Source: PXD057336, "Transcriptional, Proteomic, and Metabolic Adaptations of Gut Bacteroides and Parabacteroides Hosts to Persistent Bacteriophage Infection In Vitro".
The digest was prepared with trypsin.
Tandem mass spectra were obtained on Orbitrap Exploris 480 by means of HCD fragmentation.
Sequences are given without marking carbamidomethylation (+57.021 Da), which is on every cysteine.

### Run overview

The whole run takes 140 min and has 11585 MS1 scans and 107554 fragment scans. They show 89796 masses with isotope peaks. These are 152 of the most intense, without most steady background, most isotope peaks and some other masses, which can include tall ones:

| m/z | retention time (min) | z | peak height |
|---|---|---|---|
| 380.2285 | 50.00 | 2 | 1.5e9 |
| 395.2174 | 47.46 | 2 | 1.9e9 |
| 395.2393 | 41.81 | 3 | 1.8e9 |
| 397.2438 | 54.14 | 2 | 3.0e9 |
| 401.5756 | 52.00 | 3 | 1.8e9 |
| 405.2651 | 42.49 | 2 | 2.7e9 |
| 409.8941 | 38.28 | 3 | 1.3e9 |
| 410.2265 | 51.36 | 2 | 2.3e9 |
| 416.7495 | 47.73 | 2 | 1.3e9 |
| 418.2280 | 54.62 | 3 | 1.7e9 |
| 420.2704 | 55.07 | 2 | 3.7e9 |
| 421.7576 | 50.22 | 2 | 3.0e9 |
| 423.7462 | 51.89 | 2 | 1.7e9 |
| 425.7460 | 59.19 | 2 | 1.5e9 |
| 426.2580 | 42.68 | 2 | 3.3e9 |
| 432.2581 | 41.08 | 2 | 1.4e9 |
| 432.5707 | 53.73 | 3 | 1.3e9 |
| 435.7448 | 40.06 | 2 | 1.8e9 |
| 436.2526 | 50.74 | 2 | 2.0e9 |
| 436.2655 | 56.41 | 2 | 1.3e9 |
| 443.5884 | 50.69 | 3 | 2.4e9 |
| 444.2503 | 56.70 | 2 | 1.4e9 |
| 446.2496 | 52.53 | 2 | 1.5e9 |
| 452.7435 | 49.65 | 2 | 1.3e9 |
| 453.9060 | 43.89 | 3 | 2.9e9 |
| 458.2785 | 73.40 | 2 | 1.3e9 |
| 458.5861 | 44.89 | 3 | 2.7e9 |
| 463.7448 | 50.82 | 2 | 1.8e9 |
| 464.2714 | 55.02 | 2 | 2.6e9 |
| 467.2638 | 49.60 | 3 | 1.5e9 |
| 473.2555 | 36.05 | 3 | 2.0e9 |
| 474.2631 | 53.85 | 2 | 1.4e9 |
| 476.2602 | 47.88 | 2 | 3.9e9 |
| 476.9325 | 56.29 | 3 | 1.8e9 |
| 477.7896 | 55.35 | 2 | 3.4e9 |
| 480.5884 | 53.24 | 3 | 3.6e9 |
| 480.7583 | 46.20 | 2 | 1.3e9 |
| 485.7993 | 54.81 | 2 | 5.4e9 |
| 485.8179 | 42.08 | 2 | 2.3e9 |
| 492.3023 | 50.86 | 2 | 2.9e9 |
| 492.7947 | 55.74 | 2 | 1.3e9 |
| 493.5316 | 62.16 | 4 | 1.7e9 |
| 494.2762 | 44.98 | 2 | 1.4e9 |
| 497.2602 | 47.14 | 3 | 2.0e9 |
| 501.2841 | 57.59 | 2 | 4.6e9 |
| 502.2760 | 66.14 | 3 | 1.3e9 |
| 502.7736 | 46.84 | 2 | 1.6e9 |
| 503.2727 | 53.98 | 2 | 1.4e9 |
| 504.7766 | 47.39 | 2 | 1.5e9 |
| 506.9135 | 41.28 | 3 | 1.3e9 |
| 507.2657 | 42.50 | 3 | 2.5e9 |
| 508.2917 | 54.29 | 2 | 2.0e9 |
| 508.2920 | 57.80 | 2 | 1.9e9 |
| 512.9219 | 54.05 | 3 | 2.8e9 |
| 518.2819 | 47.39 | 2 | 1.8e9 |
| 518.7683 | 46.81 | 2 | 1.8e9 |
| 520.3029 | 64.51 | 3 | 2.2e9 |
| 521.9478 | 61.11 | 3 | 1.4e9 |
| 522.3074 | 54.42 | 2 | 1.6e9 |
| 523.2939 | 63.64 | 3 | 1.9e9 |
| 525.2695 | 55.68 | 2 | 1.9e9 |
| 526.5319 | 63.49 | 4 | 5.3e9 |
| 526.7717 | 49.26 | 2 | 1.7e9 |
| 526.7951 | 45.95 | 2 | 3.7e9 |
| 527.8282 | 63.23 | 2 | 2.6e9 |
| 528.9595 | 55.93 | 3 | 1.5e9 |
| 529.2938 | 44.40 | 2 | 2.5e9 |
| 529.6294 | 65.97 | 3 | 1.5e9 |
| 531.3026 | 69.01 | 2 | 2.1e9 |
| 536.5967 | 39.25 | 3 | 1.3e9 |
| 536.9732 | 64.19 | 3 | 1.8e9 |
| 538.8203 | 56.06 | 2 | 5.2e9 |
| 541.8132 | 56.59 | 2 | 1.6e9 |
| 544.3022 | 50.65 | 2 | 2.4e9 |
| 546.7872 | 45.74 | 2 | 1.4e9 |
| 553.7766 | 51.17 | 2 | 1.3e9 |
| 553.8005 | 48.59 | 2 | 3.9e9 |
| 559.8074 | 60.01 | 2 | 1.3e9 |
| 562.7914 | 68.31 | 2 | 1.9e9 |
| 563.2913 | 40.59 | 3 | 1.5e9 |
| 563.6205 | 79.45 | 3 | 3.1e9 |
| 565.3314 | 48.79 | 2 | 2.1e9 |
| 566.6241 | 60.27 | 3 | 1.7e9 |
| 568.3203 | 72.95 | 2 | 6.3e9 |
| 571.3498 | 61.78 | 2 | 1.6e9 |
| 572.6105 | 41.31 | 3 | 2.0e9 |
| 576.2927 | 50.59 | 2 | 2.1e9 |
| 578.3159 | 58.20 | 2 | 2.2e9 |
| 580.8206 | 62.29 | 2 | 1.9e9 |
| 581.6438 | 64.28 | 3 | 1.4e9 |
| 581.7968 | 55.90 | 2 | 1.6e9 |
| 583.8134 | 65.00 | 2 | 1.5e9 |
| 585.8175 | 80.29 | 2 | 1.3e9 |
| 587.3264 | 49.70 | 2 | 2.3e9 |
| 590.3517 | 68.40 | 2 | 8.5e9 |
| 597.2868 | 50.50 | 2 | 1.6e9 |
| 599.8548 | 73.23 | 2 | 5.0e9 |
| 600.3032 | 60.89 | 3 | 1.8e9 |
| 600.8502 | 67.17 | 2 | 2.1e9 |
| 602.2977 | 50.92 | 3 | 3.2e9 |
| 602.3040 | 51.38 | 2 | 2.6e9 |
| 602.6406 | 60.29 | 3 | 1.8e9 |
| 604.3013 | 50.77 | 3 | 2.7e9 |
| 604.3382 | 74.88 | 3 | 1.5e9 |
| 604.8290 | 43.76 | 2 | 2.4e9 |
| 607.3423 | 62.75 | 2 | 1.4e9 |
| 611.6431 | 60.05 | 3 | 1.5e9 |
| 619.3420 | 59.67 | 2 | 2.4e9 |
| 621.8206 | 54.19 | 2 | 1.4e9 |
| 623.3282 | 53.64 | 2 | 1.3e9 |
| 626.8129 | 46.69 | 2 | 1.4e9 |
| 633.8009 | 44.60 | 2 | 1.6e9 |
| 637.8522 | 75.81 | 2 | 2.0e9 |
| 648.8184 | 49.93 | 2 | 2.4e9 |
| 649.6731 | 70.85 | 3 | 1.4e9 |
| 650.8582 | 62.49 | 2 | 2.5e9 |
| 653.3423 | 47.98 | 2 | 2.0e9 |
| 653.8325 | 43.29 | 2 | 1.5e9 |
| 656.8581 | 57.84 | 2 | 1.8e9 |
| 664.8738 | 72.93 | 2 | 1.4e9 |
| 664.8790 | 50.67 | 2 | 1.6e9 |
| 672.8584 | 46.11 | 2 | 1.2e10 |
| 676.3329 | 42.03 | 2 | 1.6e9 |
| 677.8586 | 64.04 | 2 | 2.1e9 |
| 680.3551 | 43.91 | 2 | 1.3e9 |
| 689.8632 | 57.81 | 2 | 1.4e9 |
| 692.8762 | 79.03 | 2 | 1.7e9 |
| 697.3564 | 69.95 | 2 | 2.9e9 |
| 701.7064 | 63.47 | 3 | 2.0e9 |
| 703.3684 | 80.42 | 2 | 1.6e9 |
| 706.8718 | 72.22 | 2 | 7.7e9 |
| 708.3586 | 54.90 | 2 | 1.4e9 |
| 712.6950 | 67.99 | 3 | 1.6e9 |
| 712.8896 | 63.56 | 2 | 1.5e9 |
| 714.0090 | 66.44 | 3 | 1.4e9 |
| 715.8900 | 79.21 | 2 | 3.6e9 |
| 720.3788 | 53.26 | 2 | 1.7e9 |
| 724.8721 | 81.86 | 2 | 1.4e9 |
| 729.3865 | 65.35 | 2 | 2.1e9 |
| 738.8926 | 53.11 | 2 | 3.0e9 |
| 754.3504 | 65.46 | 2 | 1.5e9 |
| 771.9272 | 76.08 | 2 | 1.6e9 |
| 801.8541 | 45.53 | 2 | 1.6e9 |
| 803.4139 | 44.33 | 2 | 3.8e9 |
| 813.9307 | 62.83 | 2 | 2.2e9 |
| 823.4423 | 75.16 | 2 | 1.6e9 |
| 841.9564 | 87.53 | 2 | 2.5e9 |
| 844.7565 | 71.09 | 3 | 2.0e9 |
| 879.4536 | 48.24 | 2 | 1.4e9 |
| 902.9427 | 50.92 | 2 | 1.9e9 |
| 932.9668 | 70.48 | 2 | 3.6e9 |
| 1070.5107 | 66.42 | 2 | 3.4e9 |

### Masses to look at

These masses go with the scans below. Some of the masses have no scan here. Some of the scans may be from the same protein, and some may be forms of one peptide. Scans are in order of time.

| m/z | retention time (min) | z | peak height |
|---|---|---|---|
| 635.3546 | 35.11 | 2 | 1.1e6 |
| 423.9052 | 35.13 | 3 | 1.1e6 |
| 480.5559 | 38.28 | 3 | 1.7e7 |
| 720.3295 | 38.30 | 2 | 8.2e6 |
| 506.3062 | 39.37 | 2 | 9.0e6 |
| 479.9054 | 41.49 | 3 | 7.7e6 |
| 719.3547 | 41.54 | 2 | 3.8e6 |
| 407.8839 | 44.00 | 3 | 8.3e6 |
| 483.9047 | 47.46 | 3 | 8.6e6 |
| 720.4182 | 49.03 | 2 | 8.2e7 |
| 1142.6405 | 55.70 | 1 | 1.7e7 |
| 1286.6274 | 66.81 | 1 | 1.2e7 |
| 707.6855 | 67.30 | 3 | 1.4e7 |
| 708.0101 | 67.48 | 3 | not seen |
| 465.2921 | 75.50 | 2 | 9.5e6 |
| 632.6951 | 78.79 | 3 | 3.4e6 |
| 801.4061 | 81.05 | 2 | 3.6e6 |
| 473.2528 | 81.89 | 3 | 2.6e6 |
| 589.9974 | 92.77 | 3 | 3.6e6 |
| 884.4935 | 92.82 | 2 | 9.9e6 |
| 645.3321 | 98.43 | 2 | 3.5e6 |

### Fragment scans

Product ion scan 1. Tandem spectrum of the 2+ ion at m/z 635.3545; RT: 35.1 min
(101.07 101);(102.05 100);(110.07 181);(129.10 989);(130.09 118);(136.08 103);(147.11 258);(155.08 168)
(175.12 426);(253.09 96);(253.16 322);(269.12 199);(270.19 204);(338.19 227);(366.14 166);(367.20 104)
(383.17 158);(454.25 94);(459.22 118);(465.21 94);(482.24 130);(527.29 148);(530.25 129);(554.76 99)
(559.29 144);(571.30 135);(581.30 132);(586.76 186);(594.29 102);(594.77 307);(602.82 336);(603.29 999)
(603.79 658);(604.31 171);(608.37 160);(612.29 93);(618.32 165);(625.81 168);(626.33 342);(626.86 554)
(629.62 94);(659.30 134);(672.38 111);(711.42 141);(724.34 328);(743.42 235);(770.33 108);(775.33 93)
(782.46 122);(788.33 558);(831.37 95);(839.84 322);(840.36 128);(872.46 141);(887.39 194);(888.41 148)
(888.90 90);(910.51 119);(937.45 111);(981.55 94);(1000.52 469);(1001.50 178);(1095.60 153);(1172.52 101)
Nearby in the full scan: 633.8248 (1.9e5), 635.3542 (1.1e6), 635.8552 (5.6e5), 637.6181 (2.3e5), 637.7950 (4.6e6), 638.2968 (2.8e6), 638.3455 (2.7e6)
Proposed peptides:
1. LRQEAIAQANR (confidence 99%)
Assignments: 1000.52 is y9 | 175.12 is y1 | 253.16 is b2-NH3 | 743.42 is y7 | 270.19 is b2 | 1095.60 is b10 | 527.29 is b4 | 559.29 is y5 | 711.42 is b6 | 872.46 is y8 | 782.46 is b7 | 910.51 is b8 | 672.38 is y6 | 101.07 is imm Q | 102.05 is imm E | 981.55 is b9

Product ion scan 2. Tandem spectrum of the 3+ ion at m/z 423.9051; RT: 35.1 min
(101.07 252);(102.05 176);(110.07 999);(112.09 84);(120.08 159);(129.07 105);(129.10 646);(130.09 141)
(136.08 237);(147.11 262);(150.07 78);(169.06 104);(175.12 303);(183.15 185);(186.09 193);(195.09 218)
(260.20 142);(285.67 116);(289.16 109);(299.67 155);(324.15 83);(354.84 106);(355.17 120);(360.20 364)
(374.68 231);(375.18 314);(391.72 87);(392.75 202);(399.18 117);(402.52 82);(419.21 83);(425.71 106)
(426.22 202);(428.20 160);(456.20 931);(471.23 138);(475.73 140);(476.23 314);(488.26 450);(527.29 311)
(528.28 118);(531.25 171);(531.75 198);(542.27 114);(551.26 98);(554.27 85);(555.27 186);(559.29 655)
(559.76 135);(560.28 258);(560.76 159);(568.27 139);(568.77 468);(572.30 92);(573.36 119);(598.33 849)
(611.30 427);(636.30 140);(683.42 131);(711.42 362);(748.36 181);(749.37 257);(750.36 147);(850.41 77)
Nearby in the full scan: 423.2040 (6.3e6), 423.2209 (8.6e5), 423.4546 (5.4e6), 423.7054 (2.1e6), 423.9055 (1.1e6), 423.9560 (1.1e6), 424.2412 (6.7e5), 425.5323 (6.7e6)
The same neutral mass as scan 1, in a different charge state and at about the same time. Shared peaks include scan 1's b4, b6, y1 and y5.
Proposed peptides:
1. LRQEAIAQANR (confidence 99%)
Assignments: 598.33 is b5 | 559.29 is y5 | 488.26 is y4 | 360.20 is y3 | 711.42 is b6 | 527.29 is b4 | 175.12 is y1 | 101.07 is imm Q | 102.05 is imm E | 299.67 is b5(2+) | 471.23 is y4-NH3 | 683.42 is a6 | 542.27 is y5-NH3 | 289.16 is y2 | 391.72 is b7(2+) | 112.09 is imm R-NH3
Likely also present: HGFGGVGQTTHGQHNR (4+, m/z 423.20): 195.09 is b2 | 399.18 is b4 | 456.20 is b5 | 555.27 is b6 | 611.30 is y5 | 748.36 is y6

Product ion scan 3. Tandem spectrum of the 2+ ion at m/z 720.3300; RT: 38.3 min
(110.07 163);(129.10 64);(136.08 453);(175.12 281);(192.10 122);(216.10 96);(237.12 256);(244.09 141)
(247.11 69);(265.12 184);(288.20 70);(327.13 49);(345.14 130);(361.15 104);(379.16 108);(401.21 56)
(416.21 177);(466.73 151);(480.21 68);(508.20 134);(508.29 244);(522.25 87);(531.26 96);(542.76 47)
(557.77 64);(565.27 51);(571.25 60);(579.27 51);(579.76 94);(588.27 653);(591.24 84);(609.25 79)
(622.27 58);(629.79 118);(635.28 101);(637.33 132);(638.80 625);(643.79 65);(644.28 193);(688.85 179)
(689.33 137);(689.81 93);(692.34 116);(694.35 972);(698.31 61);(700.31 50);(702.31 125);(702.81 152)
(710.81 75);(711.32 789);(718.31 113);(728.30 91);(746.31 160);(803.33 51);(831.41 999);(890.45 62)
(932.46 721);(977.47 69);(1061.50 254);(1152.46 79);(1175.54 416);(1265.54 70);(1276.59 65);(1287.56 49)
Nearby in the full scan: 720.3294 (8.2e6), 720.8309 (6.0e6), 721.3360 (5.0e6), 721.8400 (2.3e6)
Proposed peptides:
1. YTNETHGEGYLR (confidence 99%)
Assignments: 831.41 is y7 | 694.35 is y6 | 711.32 is precursor-H2O(2+) | 932.46 is y8 | 588.27 is y10(2+) | 638.80 is y11(2+) | 136.08 is imm Y | 1175.54 is y10 | 175.12 is y1 | 237.12 is a2 | 1061.50 is y9 | 508.29 is y4 | 265.12 is b2 | 416.21 is y7(2+) | 110.07 is imm H | 746.31 is b6 | 466.73 is y8(2+) | 244.09 is NE internal | 508.20 is b4 | 637.33 is y5 | 345.14 is TNE internal | 629.79 is y11-H2O(2+) | 718.31 is a6 | 379.16 is b3 | 361.15 is b3-H2O | 216.10 is TN internal | 531.26 is y9(2+) | 579.76 is y10-NH3(2+) | 728.30 is b6-H2O | 522.25 is y9-H2O(2+) | 591.24 is b5-H2O | 1152.46 is b10 | 609.25 is b5 | 1265.54 is b11 | 288.20 is y2 | 247.11 is b2-H2O | 480.21 is a4 | 1276.59 is y11 | 803.33 is b7 | 579.27 is y10-H2O(2+) | 327.13 is TNE-H2O internal

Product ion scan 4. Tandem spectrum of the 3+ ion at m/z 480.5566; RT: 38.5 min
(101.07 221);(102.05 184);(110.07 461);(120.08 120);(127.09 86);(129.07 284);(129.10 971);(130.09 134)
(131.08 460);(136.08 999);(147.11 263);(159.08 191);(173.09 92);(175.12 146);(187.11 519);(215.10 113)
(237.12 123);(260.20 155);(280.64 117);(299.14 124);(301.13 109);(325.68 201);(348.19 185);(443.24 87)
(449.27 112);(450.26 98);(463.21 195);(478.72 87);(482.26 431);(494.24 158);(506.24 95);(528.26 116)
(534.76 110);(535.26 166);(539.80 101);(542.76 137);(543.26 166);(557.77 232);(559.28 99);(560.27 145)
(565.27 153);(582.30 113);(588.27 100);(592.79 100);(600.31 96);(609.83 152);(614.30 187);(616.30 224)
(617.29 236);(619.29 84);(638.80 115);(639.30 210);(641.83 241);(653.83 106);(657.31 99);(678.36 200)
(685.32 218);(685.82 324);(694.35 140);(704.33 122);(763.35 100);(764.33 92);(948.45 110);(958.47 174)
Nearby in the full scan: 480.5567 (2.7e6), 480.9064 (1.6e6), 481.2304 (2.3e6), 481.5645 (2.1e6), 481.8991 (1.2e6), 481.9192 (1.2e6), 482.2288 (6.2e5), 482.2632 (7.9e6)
The same neutral mass as scan 3, at another charge and at about the same time. Recurring here: scan 3's y1, y6, y10(2+) and y11(2+).
Proposed peptides:
1. YTNETHGEGYLR (confidence 90%)
Assignments: 136.08 is imm Y | 110.07 is imm H | 102.05 is imm E | 175.12 is y1 | 694.35 is y6 | 237.12 is a2 | 638.80 is y11(2+) | 588.27 is y10(2+)

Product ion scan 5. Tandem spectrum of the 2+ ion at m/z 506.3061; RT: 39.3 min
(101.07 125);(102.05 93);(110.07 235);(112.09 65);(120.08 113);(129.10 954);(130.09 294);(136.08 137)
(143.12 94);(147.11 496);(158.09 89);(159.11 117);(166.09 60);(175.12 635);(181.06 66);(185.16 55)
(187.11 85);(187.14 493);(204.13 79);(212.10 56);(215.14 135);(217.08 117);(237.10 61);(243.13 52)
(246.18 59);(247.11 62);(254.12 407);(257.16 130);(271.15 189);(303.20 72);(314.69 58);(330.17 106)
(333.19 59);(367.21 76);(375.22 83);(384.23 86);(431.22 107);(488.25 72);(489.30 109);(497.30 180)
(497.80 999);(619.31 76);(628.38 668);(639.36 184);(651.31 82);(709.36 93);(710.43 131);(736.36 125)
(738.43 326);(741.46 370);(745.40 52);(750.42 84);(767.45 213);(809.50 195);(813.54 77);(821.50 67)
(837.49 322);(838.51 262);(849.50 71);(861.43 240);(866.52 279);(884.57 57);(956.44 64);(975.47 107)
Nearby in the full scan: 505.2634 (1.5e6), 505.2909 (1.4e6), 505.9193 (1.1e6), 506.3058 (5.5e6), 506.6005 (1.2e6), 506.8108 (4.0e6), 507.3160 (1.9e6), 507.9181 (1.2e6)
Proposed peptides:
1. NRIPSAVVR (confidence 99%)
Assignments: 628.38 is y6 | 175.12 is y1 | 254.12 is b2-NH3 | 741.46 is y7 | 738.43 is b7 | 837.49 is b8 | 809.50 is a8 | 271.15 is b2 | 639.36 is b6 | 497.30 is precursor-H2O(2+) | 710.43 is a7 | 257.16 is y2-NH3 | 158.09 is y1-NH3 | 384.23 is b3 | 367.21 is b3-NH3 | 112.09 is imm R-NH3 | 314.69 is y6(2+)

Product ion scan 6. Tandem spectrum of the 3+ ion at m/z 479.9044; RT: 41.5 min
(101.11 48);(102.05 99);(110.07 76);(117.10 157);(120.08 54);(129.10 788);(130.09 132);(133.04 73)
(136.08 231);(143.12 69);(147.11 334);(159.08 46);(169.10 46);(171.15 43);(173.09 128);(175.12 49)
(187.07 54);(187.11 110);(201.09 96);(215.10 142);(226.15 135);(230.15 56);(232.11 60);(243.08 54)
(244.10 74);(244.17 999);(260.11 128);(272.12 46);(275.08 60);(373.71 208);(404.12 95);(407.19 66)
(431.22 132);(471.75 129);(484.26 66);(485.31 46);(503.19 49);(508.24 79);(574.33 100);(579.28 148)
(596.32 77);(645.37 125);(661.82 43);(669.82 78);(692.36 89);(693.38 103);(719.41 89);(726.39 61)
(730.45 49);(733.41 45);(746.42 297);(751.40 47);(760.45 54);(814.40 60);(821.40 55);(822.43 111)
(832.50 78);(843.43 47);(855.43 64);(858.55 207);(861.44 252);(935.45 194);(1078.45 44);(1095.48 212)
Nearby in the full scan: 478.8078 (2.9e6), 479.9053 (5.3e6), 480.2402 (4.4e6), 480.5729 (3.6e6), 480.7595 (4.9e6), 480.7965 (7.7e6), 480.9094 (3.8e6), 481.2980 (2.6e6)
Proposed peptides:
1. VCNEIATKYDPK (confidence 99%)
Assignments: 244.17 is y2 | 129.10 is y1-H2O | 147.11 is y1 | 136.08 is imm Y | 226.15 is y2-H2O | 130.09 is y1-NH3 | 260.11 is b2 | 822.43 is y7 | 102.05 is imm E | 404.12 is CNE internal | 508.24 is TKYD internal | 669.82 is y11(2+) | 133.04 is imm C(cam) | 407.19 is KYD internal | 232.11 is a2 | 503.19 is b4 | 101.11 is imm K | 751.40 is y6

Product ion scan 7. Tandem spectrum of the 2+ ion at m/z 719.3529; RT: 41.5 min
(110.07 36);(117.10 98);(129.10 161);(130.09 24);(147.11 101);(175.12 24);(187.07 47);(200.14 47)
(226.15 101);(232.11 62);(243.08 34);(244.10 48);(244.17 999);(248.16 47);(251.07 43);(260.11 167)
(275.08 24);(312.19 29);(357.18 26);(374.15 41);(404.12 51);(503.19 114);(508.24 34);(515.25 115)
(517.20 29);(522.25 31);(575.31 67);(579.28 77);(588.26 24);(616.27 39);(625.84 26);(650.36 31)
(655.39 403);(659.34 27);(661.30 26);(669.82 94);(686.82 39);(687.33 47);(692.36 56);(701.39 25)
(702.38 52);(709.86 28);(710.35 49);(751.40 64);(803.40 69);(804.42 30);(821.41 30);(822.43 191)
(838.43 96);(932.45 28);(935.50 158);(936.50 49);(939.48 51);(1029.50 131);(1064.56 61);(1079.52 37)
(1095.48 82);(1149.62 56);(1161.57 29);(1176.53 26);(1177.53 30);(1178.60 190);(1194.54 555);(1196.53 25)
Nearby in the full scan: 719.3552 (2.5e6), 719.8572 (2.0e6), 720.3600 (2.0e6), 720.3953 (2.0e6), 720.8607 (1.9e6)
The same neutral mass as scan 6, at another charge and at about the same time. The peaks in common include scan 6's b2, b4, y1, y2, y6, y7 and y11(2+).
Proposed peptides:
1. VCNEIATKYDPK (confidence 99%)
Assignments: 244.17 is y2 | 1194.54 is b10 | 822.43 is y7 | 1178.60 is y10 | 260.11 is b2 | 129.10 is y1-H2O | 503.19 is b4 | 226.15 is y2-H2O | 147.11 is y1 | 669.82 is y11(2+) | 751.40 is y6 | 232.11 is a2 | 1064.56 is y9 | 404.12 is CNE internal | 710.35 is precursor-H2O(2+) | 374.15 is b3 | 616.27 is b5 | 1079.52 is b9 | 508.24 is TKYD internal | 650.36 is y5 | 522.25 is y4 | 1177.53 is b10-H2O 13C | 517.20 is CNEI internal | 1161.57 is y10-NH3 | 1176.53 is b10-H2O | 357.18 is NEI internal | 661.30 is y11-NH3(2+) | 130.09 is y1-NH3 | 275.08 is CN internal

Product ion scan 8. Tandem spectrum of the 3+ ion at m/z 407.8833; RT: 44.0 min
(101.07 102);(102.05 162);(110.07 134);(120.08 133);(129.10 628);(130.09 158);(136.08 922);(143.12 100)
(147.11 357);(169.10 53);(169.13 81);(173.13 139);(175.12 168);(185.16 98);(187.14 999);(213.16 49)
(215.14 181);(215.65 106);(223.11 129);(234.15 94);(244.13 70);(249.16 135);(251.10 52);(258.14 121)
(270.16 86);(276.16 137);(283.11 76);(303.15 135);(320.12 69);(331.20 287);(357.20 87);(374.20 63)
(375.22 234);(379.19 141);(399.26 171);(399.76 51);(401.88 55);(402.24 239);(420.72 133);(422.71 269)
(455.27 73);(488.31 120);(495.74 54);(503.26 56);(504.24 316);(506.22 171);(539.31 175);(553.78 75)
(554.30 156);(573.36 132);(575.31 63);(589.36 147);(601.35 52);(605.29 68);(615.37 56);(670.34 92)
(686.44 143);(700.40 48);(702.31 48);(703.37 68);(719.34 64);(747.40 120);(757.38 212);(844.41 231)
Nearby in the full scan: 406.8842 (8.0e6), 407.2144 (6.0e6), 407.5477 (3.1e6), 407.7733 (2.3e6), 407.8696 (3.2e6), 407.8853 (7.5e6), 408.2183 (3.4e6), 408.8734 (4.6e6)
Proposed peptides:
1. YKDPETLVEK (confidence 99%)
Assignments: 136.08 is imm Y | 129.10 is y1-H2O | 147.11 is y1 | 504.24 is b4 | 375.22 is y3 | 102.05 is imm E | 130.09 is y1-NH3 | 589.36 is y5 | 276.16 is y2 | 258.14 is y2-H2O | 488.31 is y4 | 401.88 is precursor-H2O(3+)
Likely also present: TLYSSMHNIR (3+, m/z 407.87): 175.12 is y1 | 215.14 is b2 | 539.31 is y4 | 670.34 is y5 | 757.38 is y6 | 844.41 is y7

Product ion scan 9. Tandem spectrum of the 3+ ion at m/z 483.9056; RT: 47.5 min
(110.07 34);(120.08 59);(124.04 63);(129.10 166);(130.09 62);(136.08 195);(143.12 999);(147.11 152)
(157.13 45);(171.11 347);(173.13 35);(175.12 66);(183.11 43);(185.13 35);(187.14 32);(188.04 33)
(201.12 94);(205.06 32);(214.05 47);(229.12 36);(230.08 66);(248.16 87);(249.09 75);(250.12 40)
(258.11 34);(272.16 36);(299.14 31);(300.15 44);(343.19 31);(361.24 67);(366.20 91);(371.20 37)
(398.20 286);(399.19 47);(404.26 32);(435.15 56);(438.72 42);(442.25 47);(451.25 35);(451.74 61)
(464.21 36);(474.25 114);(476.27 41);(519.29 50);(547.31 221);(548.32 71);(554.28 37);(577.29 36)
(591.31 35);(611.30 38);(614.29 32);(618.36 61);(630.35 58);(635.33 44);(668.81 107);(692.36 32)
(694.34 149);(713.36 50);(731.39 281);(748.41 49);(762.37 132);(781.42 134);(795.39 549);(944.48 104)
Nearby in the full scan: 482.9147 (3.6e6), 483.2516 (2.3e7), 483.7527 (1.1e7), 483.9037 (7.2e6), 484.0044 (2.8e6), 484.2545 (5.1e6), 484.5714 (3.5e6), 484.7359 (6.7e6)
Proposed peptides:
1. LDNYYYVDKTR (confidence 99%)
Assignments: 136.08 is imm Y | 781.42 is y6 | 668.81 is y10(2+) | 944.48 is y7 | 201.12 is a2 | 175.12 is y1 | 618.36 is y5 | 519.29 is y4 | 611.30 is y9(2+) | 554.28 is y8(2+) | 229.12 is b2 | 404.26 is y3
Likely also present: AVTM[Oxidation]ADITK (2+, m/z 483.25): 147.11 is y1 | 171.11 is b2 | 248.16 is y2 | 272.16 is b3 | 361.24 is y3 | 476.27 is y4 | 547.31 is y5 | 694.34 is y6 | 795.39 is y7

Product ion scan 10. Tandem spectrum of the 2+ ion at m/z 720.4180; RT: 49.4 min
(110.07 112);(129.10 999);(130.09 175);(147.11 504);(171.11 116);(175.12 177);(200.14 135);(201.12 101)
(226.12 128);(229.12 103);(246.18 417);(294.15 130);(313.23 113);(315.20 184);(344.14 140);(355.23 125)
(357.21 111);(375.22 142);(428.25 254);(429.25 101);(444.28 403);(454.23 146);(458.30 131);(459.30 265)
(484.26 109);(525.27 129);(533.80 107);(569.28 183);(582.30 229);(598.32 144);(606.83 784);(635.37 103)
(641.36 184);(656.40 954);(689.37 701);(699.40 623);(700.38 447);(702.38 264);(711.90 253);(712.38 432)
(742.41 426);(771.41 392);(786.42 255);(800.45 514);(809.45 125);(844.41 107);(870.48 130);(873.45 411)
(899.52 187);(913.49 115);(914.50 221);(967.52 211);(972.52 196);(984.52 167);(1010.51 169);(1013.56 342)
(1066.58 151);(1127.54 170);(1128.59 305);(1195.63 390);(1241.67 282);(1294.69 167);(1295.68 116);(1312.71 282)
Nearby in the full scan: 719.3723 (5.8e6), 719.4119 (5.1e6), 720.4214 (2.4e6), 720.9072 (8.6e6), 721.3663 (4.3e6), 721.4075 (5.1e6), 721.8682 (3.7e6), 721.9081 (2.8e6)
Proposed peptides:
1. VALAIVDKNQNVR (confidence 90%)
Assignments: 873.45 is y7 | 711.90 is precursor-NH3(2+) | 972.52 is y8 | 175.12 is y1 | 355.23 is b4 | 171.11 is b2 | 635.37 is y11(2+)
Likely also present: KALDNVTPQVEVK (2+, m/z 720.91): 147.11 is y1 | 200.14 is b2 | 246.18 is y2 | 313.23 is b3 | 375.22 is y3 | 428.25 is b4 | 641.36 is b6 | 699.40 is y6 | 742.41 is b7 | 800.45 is y7 | 899.52 is y8 | 967.52 is b9 | 1013.56 is y9 | 1066.58 is b10 | 1128.59 is y10 | 1195.63 is b11 | 1241.67 is y11 | 1294.69 is b12 | 1312.71 is y12

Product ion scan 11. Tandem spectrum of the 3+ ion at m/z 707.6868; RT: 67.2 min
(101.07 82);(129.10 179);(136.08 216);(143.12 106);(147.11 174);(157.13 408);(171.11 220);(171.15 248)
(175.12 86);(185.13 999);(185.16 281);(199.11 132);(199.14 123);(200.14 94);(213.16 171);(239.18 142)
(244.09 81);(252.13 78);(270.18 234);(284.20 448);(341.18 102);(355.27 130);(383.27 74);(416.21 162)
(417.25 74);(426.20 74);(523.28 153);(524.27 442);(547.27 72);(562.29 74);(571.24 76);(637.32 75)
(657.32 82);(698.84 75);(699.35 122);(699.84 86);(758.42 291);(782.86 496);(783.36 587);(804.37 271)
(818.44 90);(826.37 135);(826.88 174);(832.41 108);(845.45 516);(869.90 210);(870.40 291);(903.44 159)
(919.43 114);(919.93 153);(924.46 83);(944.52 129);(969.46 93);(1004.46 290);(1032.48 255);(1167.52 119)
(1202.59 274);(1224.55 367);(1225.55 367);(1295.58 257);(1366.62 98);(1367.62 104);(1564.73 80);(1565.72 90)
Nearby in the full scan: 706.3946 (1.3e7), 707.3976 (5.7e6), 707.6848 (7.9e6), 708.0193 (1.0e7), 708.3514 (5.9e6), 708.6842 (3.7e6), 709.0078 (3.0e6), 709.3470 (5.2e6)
Proposed peptides:
1. IAVVSSPTAAGYGDFCHQLK (confidence 99%)
Assignments: 185.13 is b2 | 783.36 is y14(2+) 13C | 782.86 is y14(2+) | 284.20 is b3 | 157.13 is a2 | 1225.55 is y10 13C | 1224.55 is y10 | 870.40 is y16(2+) 13C | 1004.46 is y8 | 1295.58 is y11 | 136.08 is imm Y | 869.90 is y16(2+) | 129.10 is y1-H2O | 147.11 is y1 | 826.88 is y15(2+) 13C | 919.93 is y17(2+) 13C | 826.37 is y15(2+) | 355.27 is a4 | 1167.52 is y9 | 919.43 is y17(2+) | 832.41 is y6 | 1367.62 is y12 13C | 341.18 is PTAA internal | 1366.62 is y12 | 1565.72 is y14 13C | 101.07 is imm Q | 1564.73 is y14 | 383.27 is b4
Likely also present: VLGIEVGETTPDGK (2+, m/z 707.87): 213.16 is b2 | 270.18 is b3 | 416.21 is y4 | 804.37 is y8 | 903.44 is y9 | 1032.48 is y10 | 1202.59 is y12

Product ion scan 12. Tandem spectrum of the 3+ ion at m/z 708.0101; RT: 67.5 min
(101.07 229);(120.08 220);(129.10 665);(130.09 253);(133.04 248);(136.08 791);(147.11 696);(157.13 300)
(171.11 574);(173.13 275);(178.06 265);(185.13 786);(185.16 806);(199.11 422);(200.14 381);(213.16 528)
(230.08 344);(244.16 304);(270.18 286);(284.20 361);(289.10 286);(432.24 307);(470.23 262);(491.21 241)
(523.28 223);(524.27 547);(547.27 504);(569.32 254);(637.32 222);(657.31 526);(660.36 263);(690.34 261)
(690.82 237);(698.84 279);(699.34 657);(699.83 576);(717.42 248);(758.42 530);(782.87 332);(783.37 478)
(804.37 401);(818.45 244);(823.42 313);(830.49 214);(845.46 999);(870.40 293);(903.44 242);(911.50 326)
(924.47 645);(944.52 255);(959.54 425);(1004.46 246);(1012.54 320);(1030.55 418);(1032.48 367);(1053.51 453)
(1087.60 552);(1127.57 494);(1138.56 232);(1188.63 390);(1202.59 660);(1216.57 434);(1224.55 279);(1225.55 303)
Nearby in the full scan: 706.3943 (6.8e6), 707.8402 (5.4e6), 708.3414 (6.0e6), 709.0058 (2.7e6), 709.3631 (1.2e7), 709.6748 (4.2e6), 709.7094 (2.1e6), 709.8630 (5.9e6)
Proposed peptides: unknown

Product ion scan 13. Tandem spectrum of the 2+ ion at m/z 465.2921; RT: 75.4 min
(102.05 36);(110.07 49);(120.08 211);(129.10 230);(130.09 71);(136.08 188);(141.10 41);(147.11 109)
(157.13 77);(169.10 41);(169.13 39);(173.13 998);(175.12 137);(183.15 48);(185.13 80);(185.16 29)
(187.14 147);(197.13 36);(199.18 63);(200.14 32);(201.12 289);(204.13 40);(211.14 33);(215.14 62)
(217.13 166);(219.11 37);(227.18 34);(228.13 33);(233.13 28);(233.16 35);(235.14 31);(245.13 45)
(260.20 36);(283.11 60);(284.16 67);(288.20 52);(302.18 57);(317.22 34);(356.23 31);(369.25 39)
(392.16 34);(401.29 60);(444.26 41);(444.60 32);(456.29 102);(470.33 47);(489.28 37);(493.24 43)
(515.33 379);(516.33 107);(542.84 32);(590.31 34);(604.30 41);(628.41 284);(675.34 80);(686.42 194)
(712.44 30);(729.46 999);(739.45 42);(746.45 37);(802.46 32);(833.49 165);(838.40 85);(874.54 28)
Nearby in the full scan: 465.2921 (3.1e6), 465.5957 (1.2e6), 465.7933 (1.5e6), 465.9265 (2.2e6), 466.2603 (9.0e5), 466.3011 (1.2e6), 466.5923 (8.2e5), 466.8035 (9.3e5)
Proposed peptides:
1. SLTLNLLR (confidence 99%)
Assignments: 729.46 is y6 | 173.13 is a2 | 515.33 is y4 | 201.12 is b2 | 628.41 is y5 | 187.14 is LT-CO internal | 175.12 is y1 | 456.29 is precursor-H2O(2+) | 284.16 is b3-H2O | 199.18 is LL-CO internal | 215.14 is LT internal | 401.29 is y3 | 288.20 is y2 | 197.13 is LT-H2O internal | 227.18 is LL internal | 228.13 is LN internal | 200.14 is LN-CO internal | 356.23 is y6-H2O(2+) | 712.44 is y6-NH3
Likely also present: IALLFYADGEKR (3+, m/z 465.92): 185.13 is b2 | 489.28 is y4 | 604.30 is y5 | 675.34 is y6 | 838.40 is y7

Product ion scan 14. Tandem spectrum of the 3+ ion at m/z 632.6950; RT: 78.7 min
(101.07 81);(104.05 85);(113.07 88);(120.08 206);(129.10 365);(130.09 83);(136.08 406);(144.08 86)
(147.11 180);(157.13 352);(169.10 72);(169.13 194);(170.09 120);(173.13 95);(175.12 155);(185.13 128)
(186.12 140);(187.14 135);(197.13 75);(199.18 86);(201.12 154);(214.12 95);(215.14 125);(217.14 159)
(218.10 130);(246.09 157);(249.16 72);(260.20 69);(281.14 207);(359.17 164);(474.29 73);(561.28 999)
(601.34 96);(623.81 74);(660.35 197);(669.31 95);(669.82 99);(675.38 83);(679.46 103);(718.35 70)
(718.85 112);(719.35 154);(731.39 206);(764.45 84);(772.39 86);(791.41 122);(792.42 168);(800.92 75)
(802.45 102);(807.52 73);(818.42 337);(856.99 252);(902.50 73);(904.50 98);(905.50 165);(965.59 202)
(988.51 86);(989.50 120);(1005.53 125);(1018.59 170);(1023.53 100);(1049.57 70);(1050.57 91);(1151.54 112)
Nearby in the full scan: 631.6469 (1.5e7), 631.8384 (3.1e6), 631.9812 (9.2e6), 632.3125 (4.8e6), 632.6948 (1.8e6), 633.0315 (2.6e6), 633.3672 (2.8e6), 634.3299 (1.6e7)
Proposed peptides:
1. KINPLIGATGLSAVPMASR (confidence 99%)
Assignments: 561.28 is y5 | 818.42 is y8 | 281.14 is y5(2+) | 731.39 is y7 | 660.35 is y6 | 175.12 is y1 | 679.46 is b6 | 104.05 is imm M | 807.52 is b8 | 474.29 is b10-H2O(2+)

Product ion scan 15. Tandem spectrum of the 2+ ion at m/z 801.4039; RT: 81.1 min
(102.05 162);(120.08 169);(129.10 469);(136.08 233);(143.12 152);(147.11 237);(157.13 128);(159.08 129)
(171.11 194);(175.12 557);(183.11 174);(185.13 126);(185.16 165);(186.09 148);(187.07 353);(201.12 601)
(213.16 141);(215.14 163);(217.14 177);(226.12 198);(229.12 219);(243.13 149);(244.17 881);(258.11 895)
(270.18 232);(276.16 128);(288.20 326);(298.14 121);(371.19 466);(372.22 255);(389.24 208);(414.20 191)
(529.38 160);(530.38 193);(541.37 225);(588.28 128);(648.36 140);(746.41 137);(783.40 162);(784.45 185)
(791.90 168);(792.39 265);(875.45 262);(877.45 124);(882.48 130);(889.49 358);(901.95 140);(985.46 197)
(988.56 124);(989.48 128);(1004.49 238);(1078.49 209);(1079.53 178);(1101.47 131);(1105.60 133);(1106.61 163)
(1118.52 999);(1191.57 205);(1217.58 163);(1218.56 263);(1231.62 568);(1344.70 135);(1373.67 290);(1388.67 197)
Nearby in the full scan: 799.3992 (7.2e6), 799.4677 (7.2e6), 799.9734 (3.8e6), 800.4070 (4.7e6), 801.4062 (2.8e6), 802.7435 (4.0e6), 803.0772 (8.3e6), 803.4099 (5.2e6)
Proposed peptides:
1. DAALLNEEDEIITR (confidence 99%)
Assignments: 1118.52 is y9 | 258.11 is b3 | 1231.62 is y10 | 175.12 is y1 | 371.19 is b4 | 187.07 is b2 | 792.39 is precursor-H2O(2+) | 875.45 is y7 | 372.22 is y3-NH3 | 1004.49 is y8 | 389.24 is y3 | 102.05 is imm E | 746.41 is y6 | 1344.70 is y11 | 159.08 is a2 | 276.16 is y2

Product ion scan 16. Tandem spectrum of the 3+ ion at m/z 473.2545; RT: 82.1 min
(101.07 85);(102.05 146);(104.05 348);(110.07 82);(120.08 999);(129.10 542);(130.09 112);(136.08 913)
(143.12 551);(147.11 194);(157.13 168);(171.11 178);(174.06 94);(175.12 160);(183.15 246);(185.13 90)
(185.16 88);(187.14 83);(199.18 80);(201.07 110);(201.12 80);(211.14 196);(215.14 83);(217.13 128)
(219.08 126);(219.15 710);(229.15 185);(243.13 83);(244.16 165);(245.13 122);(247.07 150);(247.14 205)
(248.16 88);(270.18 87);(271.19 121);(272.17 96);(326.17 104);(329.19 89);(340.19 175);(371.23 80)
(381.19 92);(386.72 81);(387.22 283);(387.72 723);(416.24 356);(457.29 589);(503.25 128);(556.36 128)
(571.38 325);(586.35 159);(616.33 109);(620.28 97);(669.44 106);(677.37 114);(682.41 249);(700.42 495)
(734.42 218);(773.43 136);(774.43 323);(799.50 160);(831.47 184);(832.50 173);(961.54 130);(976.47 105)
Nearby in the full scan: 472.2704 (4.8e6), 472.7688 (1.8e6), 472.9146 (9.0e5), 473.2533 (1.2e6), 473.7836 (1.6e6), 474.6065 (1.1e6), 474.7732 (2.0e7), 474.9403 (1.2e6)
Proposed peptides:
1. MDPLEYLVPGRK (confidence 99%)
Assignments: 136.08 is imm Y | 457.29 is y4 | 129.10 is y1-H2O | 104.05 is imm M | 147.11 is y1 | 229.15 is y4(2+) | 340.19 is PLE internal | 832.50 is y7 | 586.35 is y10(2+) | 247.07 is b2 | 102.05 is imm E | 961.54 is y8 | 503.25 is PLEY internal | 556.36 is y5 | 219.08 is a2 | 130.09 is y1-NH3 | 616.33 is PLEYL internal | 669.44 is y6 | 326.17 is DPL internal

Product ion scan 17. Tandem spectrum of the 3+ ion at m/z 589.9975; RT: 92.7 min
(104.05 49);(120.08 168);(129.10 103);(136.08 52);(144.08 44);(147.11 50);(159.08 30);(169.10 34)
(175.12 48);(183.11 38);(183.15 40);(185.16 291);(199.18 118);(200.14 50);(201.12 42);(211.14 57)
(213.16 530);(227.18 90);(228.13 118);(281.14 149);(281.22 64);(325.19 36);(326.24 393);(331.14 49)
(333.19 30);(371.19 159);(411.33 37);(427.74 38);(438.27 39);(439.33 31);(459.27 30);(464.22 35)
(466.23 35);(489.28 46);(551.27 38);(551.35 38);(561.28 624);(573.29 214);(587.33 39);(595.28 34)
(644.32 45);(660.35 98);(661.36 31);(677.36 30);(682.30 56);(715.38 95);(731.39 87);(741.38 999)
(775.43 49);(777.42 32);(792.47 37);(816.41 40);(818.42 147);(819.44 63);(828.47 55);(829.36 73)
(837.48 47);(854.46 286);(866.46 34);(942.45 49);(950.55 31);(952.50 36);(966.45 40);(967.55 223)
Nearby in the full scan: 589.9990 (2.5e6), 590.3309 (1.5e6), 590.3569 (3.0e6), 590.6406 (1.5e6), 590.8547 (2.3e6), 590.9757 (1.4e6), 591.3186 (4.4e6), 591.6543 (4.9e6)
Against scan 14, this peptide measures about 128.09 Da lighter. The peaks in common include scan 14's y1, y5, y5(2+), y6, y7 and y8.
Proposed peptides:
1. INPLIGATGLSAVPMASR (confidence 99%)
Assignments: 561.28 is y5 | 281.14 is y5(2+) | 818.42 is y8 | 228.13 is b2 | 660.35 is y6 | 731.39 is y7 | 819.44 is y17-NH3(2+) | 200.14 is a2 | 104.05 is imm M | 175.12 is y1 | 837.48 is b9 | 438.27 is b4 | 325.19 is b3 | 333.19 is y3
Likely also present: VLILPAPAEEK (2+, m/z 590.35): 147.11 is y1 | 213.16 is b2 | 326.24 is b3 | 573.29 is y5 | 644.32 is y6 | 741.38 is y7 | 854.46 is y8 | 967.55 is y9

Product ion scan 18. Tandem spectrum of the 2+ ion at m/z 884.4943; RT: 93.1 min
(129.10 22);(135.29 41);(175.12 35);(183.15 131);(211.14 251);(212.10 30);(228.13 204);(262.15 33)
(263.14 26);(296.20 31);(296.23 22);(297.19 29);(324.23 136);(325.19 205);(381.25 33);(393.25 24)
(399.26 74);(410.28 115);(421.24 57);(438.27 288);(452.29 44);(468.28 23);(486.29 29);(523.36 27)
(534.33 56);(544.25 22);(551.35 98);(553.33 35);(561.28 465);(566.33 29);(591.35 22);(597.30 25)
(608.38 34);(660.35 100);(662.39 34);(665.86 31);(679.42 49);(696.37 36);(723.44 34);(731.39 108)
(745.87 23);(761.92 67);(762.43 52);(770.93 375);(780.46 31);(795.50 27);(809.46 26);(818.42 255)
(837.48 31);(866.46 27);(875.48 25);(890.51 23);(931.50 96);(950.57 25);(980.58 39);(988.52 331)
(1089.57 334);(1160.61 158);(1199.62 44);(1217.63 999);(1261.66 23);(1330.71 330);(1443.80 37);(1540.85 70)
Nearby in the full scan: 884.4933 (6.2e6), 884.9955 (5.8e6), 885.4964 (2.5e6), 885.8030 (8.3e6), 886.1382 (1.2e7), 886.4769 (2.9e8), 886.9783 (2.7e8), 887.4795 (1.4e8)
The same neutral mass as scan 17, at another charge and at about the same time. The peaks in common include that scan's b3, b4, b9, y1, y5, y6, y7 and y8.
Proposed peptides:
1. INPLIGATGLSAVPMASR (confidence 99%)
Assignments: 1217.63 is y13 | 561.28 is y5 | 770.93 is y16(2+) | 1089.57 is y11 | 988.52 is y10 | 1330.71 is y14 | 438.27 is b4 | 818.42 is y8 | 211.14 is PL internal | 325.19 is b3 | 228.13 is b2 | 1160.61 is y12 | 324.23 is PLI internal | 183.15 is PL-CO internal | 410.28 is a4 | 731.39 is y7 | 660.35 is y6 | 551.35 is b5 | 931.50 is y9 | 1540.85 is y16 | 761.92 is y16-H2O(2+) | 421.24 is b4-NH3 | 534.33 is b5-NH3 | 679.42 is b7 | 1199.62 is y13-H2O | 452.29 is PLIGA internal | 1443.80 is y15 | 175.12 is y1 | 553.33 is PLIGAT internal | 662.39 is b7-NH3 | 608.38 is b6 | 381.25 is PLIG internal | 262.15 is y2 | 780.46 is b8 | 665.86 is y14(2+) | 837.48 is b9 | 212.10 is NP internal | 297.19 is a3 | 523.36 is a5 | 950.57 is b10 | 544.25 is y5-NH3 | 591.35 is b6-NH3

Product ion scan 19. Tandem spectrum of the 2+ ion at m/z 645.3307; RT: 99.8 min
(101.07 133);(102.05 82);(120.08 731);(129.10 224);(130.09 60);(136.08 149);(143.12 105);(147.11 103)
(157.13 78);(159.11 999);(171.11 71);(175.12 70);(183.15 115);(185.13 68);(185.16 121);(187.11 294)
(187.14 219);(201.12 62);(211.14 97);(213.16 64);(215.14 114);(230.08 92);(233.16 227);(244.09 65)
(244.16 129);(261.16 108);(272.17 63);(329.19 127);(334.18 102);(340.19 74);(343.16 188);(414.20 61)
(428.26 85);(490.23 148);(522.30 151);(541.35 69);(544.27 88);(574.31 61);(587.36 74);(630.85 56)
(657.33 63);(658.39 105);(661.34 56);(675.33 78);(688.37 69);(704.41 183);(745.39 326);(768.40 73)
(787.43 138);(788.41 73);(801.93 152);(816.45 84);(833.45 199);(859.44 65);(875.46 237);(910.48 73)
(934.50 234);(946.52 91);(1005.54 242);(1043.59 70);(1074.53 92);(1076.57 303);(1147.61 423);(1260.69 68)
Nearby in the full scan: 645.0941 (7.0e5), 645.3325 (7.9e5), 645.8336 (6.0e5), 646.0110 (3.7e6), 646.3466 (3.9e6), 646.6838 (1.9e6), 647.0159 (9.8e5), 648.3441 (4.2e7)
Compared with scan 16, this peptide measures about 128.09 Da lighter. Shifted by that mass: that scan's y4 to 329.19 (y3 here), y5 to 428.26 (y4 here), y6 to 541.35 (y5 here), y7 to 704.41 (y6 here), y8 to 833.45 (y7 here).
Proposed peptides:
1. MDPLEYLVPGR (confidence 90%)
Assignments: 833.45 is y7 | 704.41 is y6 | 522.30 is y9(2+) | 136.08 is imm Y | 329.19 is y3 | 946.52 is y8 | 428.26 is y4 | 102.05 is imm E | 175.12 is y1 | 1043.59 is y9 | 541.35 is y5
Likely also present: SVFLNDIAAAFEASQKPK (3+, m/z 646.01): 147.11 is y1 | 187.11 is b2 | 244.16 is y2 | 334.18 is b3 | 787.43 is y7 | 934.50 is y8 | 1005.54 is y9 | 1076.57 is y10 | 1147.61 is y11 | 1260.69 is y12

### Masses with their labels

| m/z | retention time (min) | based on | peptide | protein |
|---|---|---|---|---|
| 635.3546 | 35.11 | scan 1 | LRQEAIAQANR | AAA family ATPase (A0A3E4KRZ9) |
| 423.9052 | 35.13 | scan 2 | LRQEAIAQANR | AAA family ATPase (A0A3E4KRZ9) |
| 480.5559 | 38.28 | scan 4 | YTNETHGEGYLR | a variant or close relative of AAA family ATPase (A0A3E4KRZ9) |
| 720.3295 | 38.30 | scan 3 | YTNETHGEGYLR | a variant or close relative of AAA family ATPase (A0A3E4KRZ9) |
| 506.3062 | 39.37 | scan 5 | NRIPSAVVR | Exodeoxyribonuclease 7 large subunit (A0AAQ0LK24) |
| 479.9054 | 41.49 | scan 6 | VCNEIATKYDPK | Sodium ion-translocating decarboxylase, beta subunit (A0A139LU81) |
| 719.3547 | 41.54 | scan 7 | VCNEIATKYDPK | Sodium ion-translocating decarboxylase, beta subunit (A0A139LU81) |
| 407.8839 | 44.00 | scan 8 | YKDPETLVEK | a variant or close relative of AAA family ATPase (A0A3E4KRZ9) |
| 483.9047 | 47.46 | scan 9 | LDNYYYVDKTR | AAA family ATPase (A0A3E4KRZ9) |
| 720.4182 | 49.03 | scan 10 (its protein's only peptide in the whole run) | VALAIVDKNQNVR | Streptopain (A0A6N2VFV3) (rests on one peptide) |
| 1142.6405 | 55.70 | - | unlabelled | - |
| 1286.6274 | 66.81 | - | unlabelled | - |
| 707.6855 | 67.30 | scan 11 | IAVVSSPTAAGYGDFCHQLK | Exodeoxyribonuclease 7 large subunit (A0AAQ0LK24) |
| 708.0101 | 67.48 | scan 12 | unlabelled | - |
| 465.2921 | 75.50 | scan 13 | SLTLNLLR | AAA family ATPase (A0A3E4KRZ9) |
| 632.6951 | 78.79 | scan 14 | KINPLIGATGLSAVPMASR | Sodium ion-translocating decarboxylase, beta subunit (A0A139LU81) |
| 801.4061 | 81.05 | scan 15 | DAALLNEEDEIITR | Exodeoxyribonuclease 7 large subunit (A0AAQ0LK24) |
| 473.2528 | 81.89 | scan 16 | MDPLEYLVPGRK | AAA family ATPase (A0A3E4KRZ9) |
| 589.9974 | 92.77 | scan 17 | INPLIGATGLSAVPMASR | Sodium ion-translocating decarboxylase, beta subunit (A0A139LU81) |
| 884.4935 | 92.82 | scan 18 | INPLIGATGLSAVPMASR | Sodium ion-translocating decarboxylase, beta subunit (A0A139LU81) |
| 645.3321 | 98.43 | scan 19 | MDPLEYLVPGR | AAA family ATPase (A0A3E4KRZ9) |

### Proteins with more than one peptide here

- Scans 1, 2, 3, 4, 8, 9, 13, 16 and 19: 7 peptides of AAA family ATPase (DWX27_10610, A0A3E4KRZ9, Bacteroides intestinalis) or of its close relatives.
- Scans 5, 11 and 15: 3 peptides of Exodeoxyribonuclease 7 large subunit (DWX27_19145, A0AAQ0LK24, Bacteroides intestinalis). These scans cover residues 152-171, 314-322 and 385-398 of its 412 residues.
- Scans 6, 7, 14, 17 and 18: 3 peptides of Sodium ion-translocating decarboxylase, beta subunit (HMPREF2531_00478, A0A139LU81, Bacteroides intestinalis). These scans cover residues 351-381 of its 411 residues.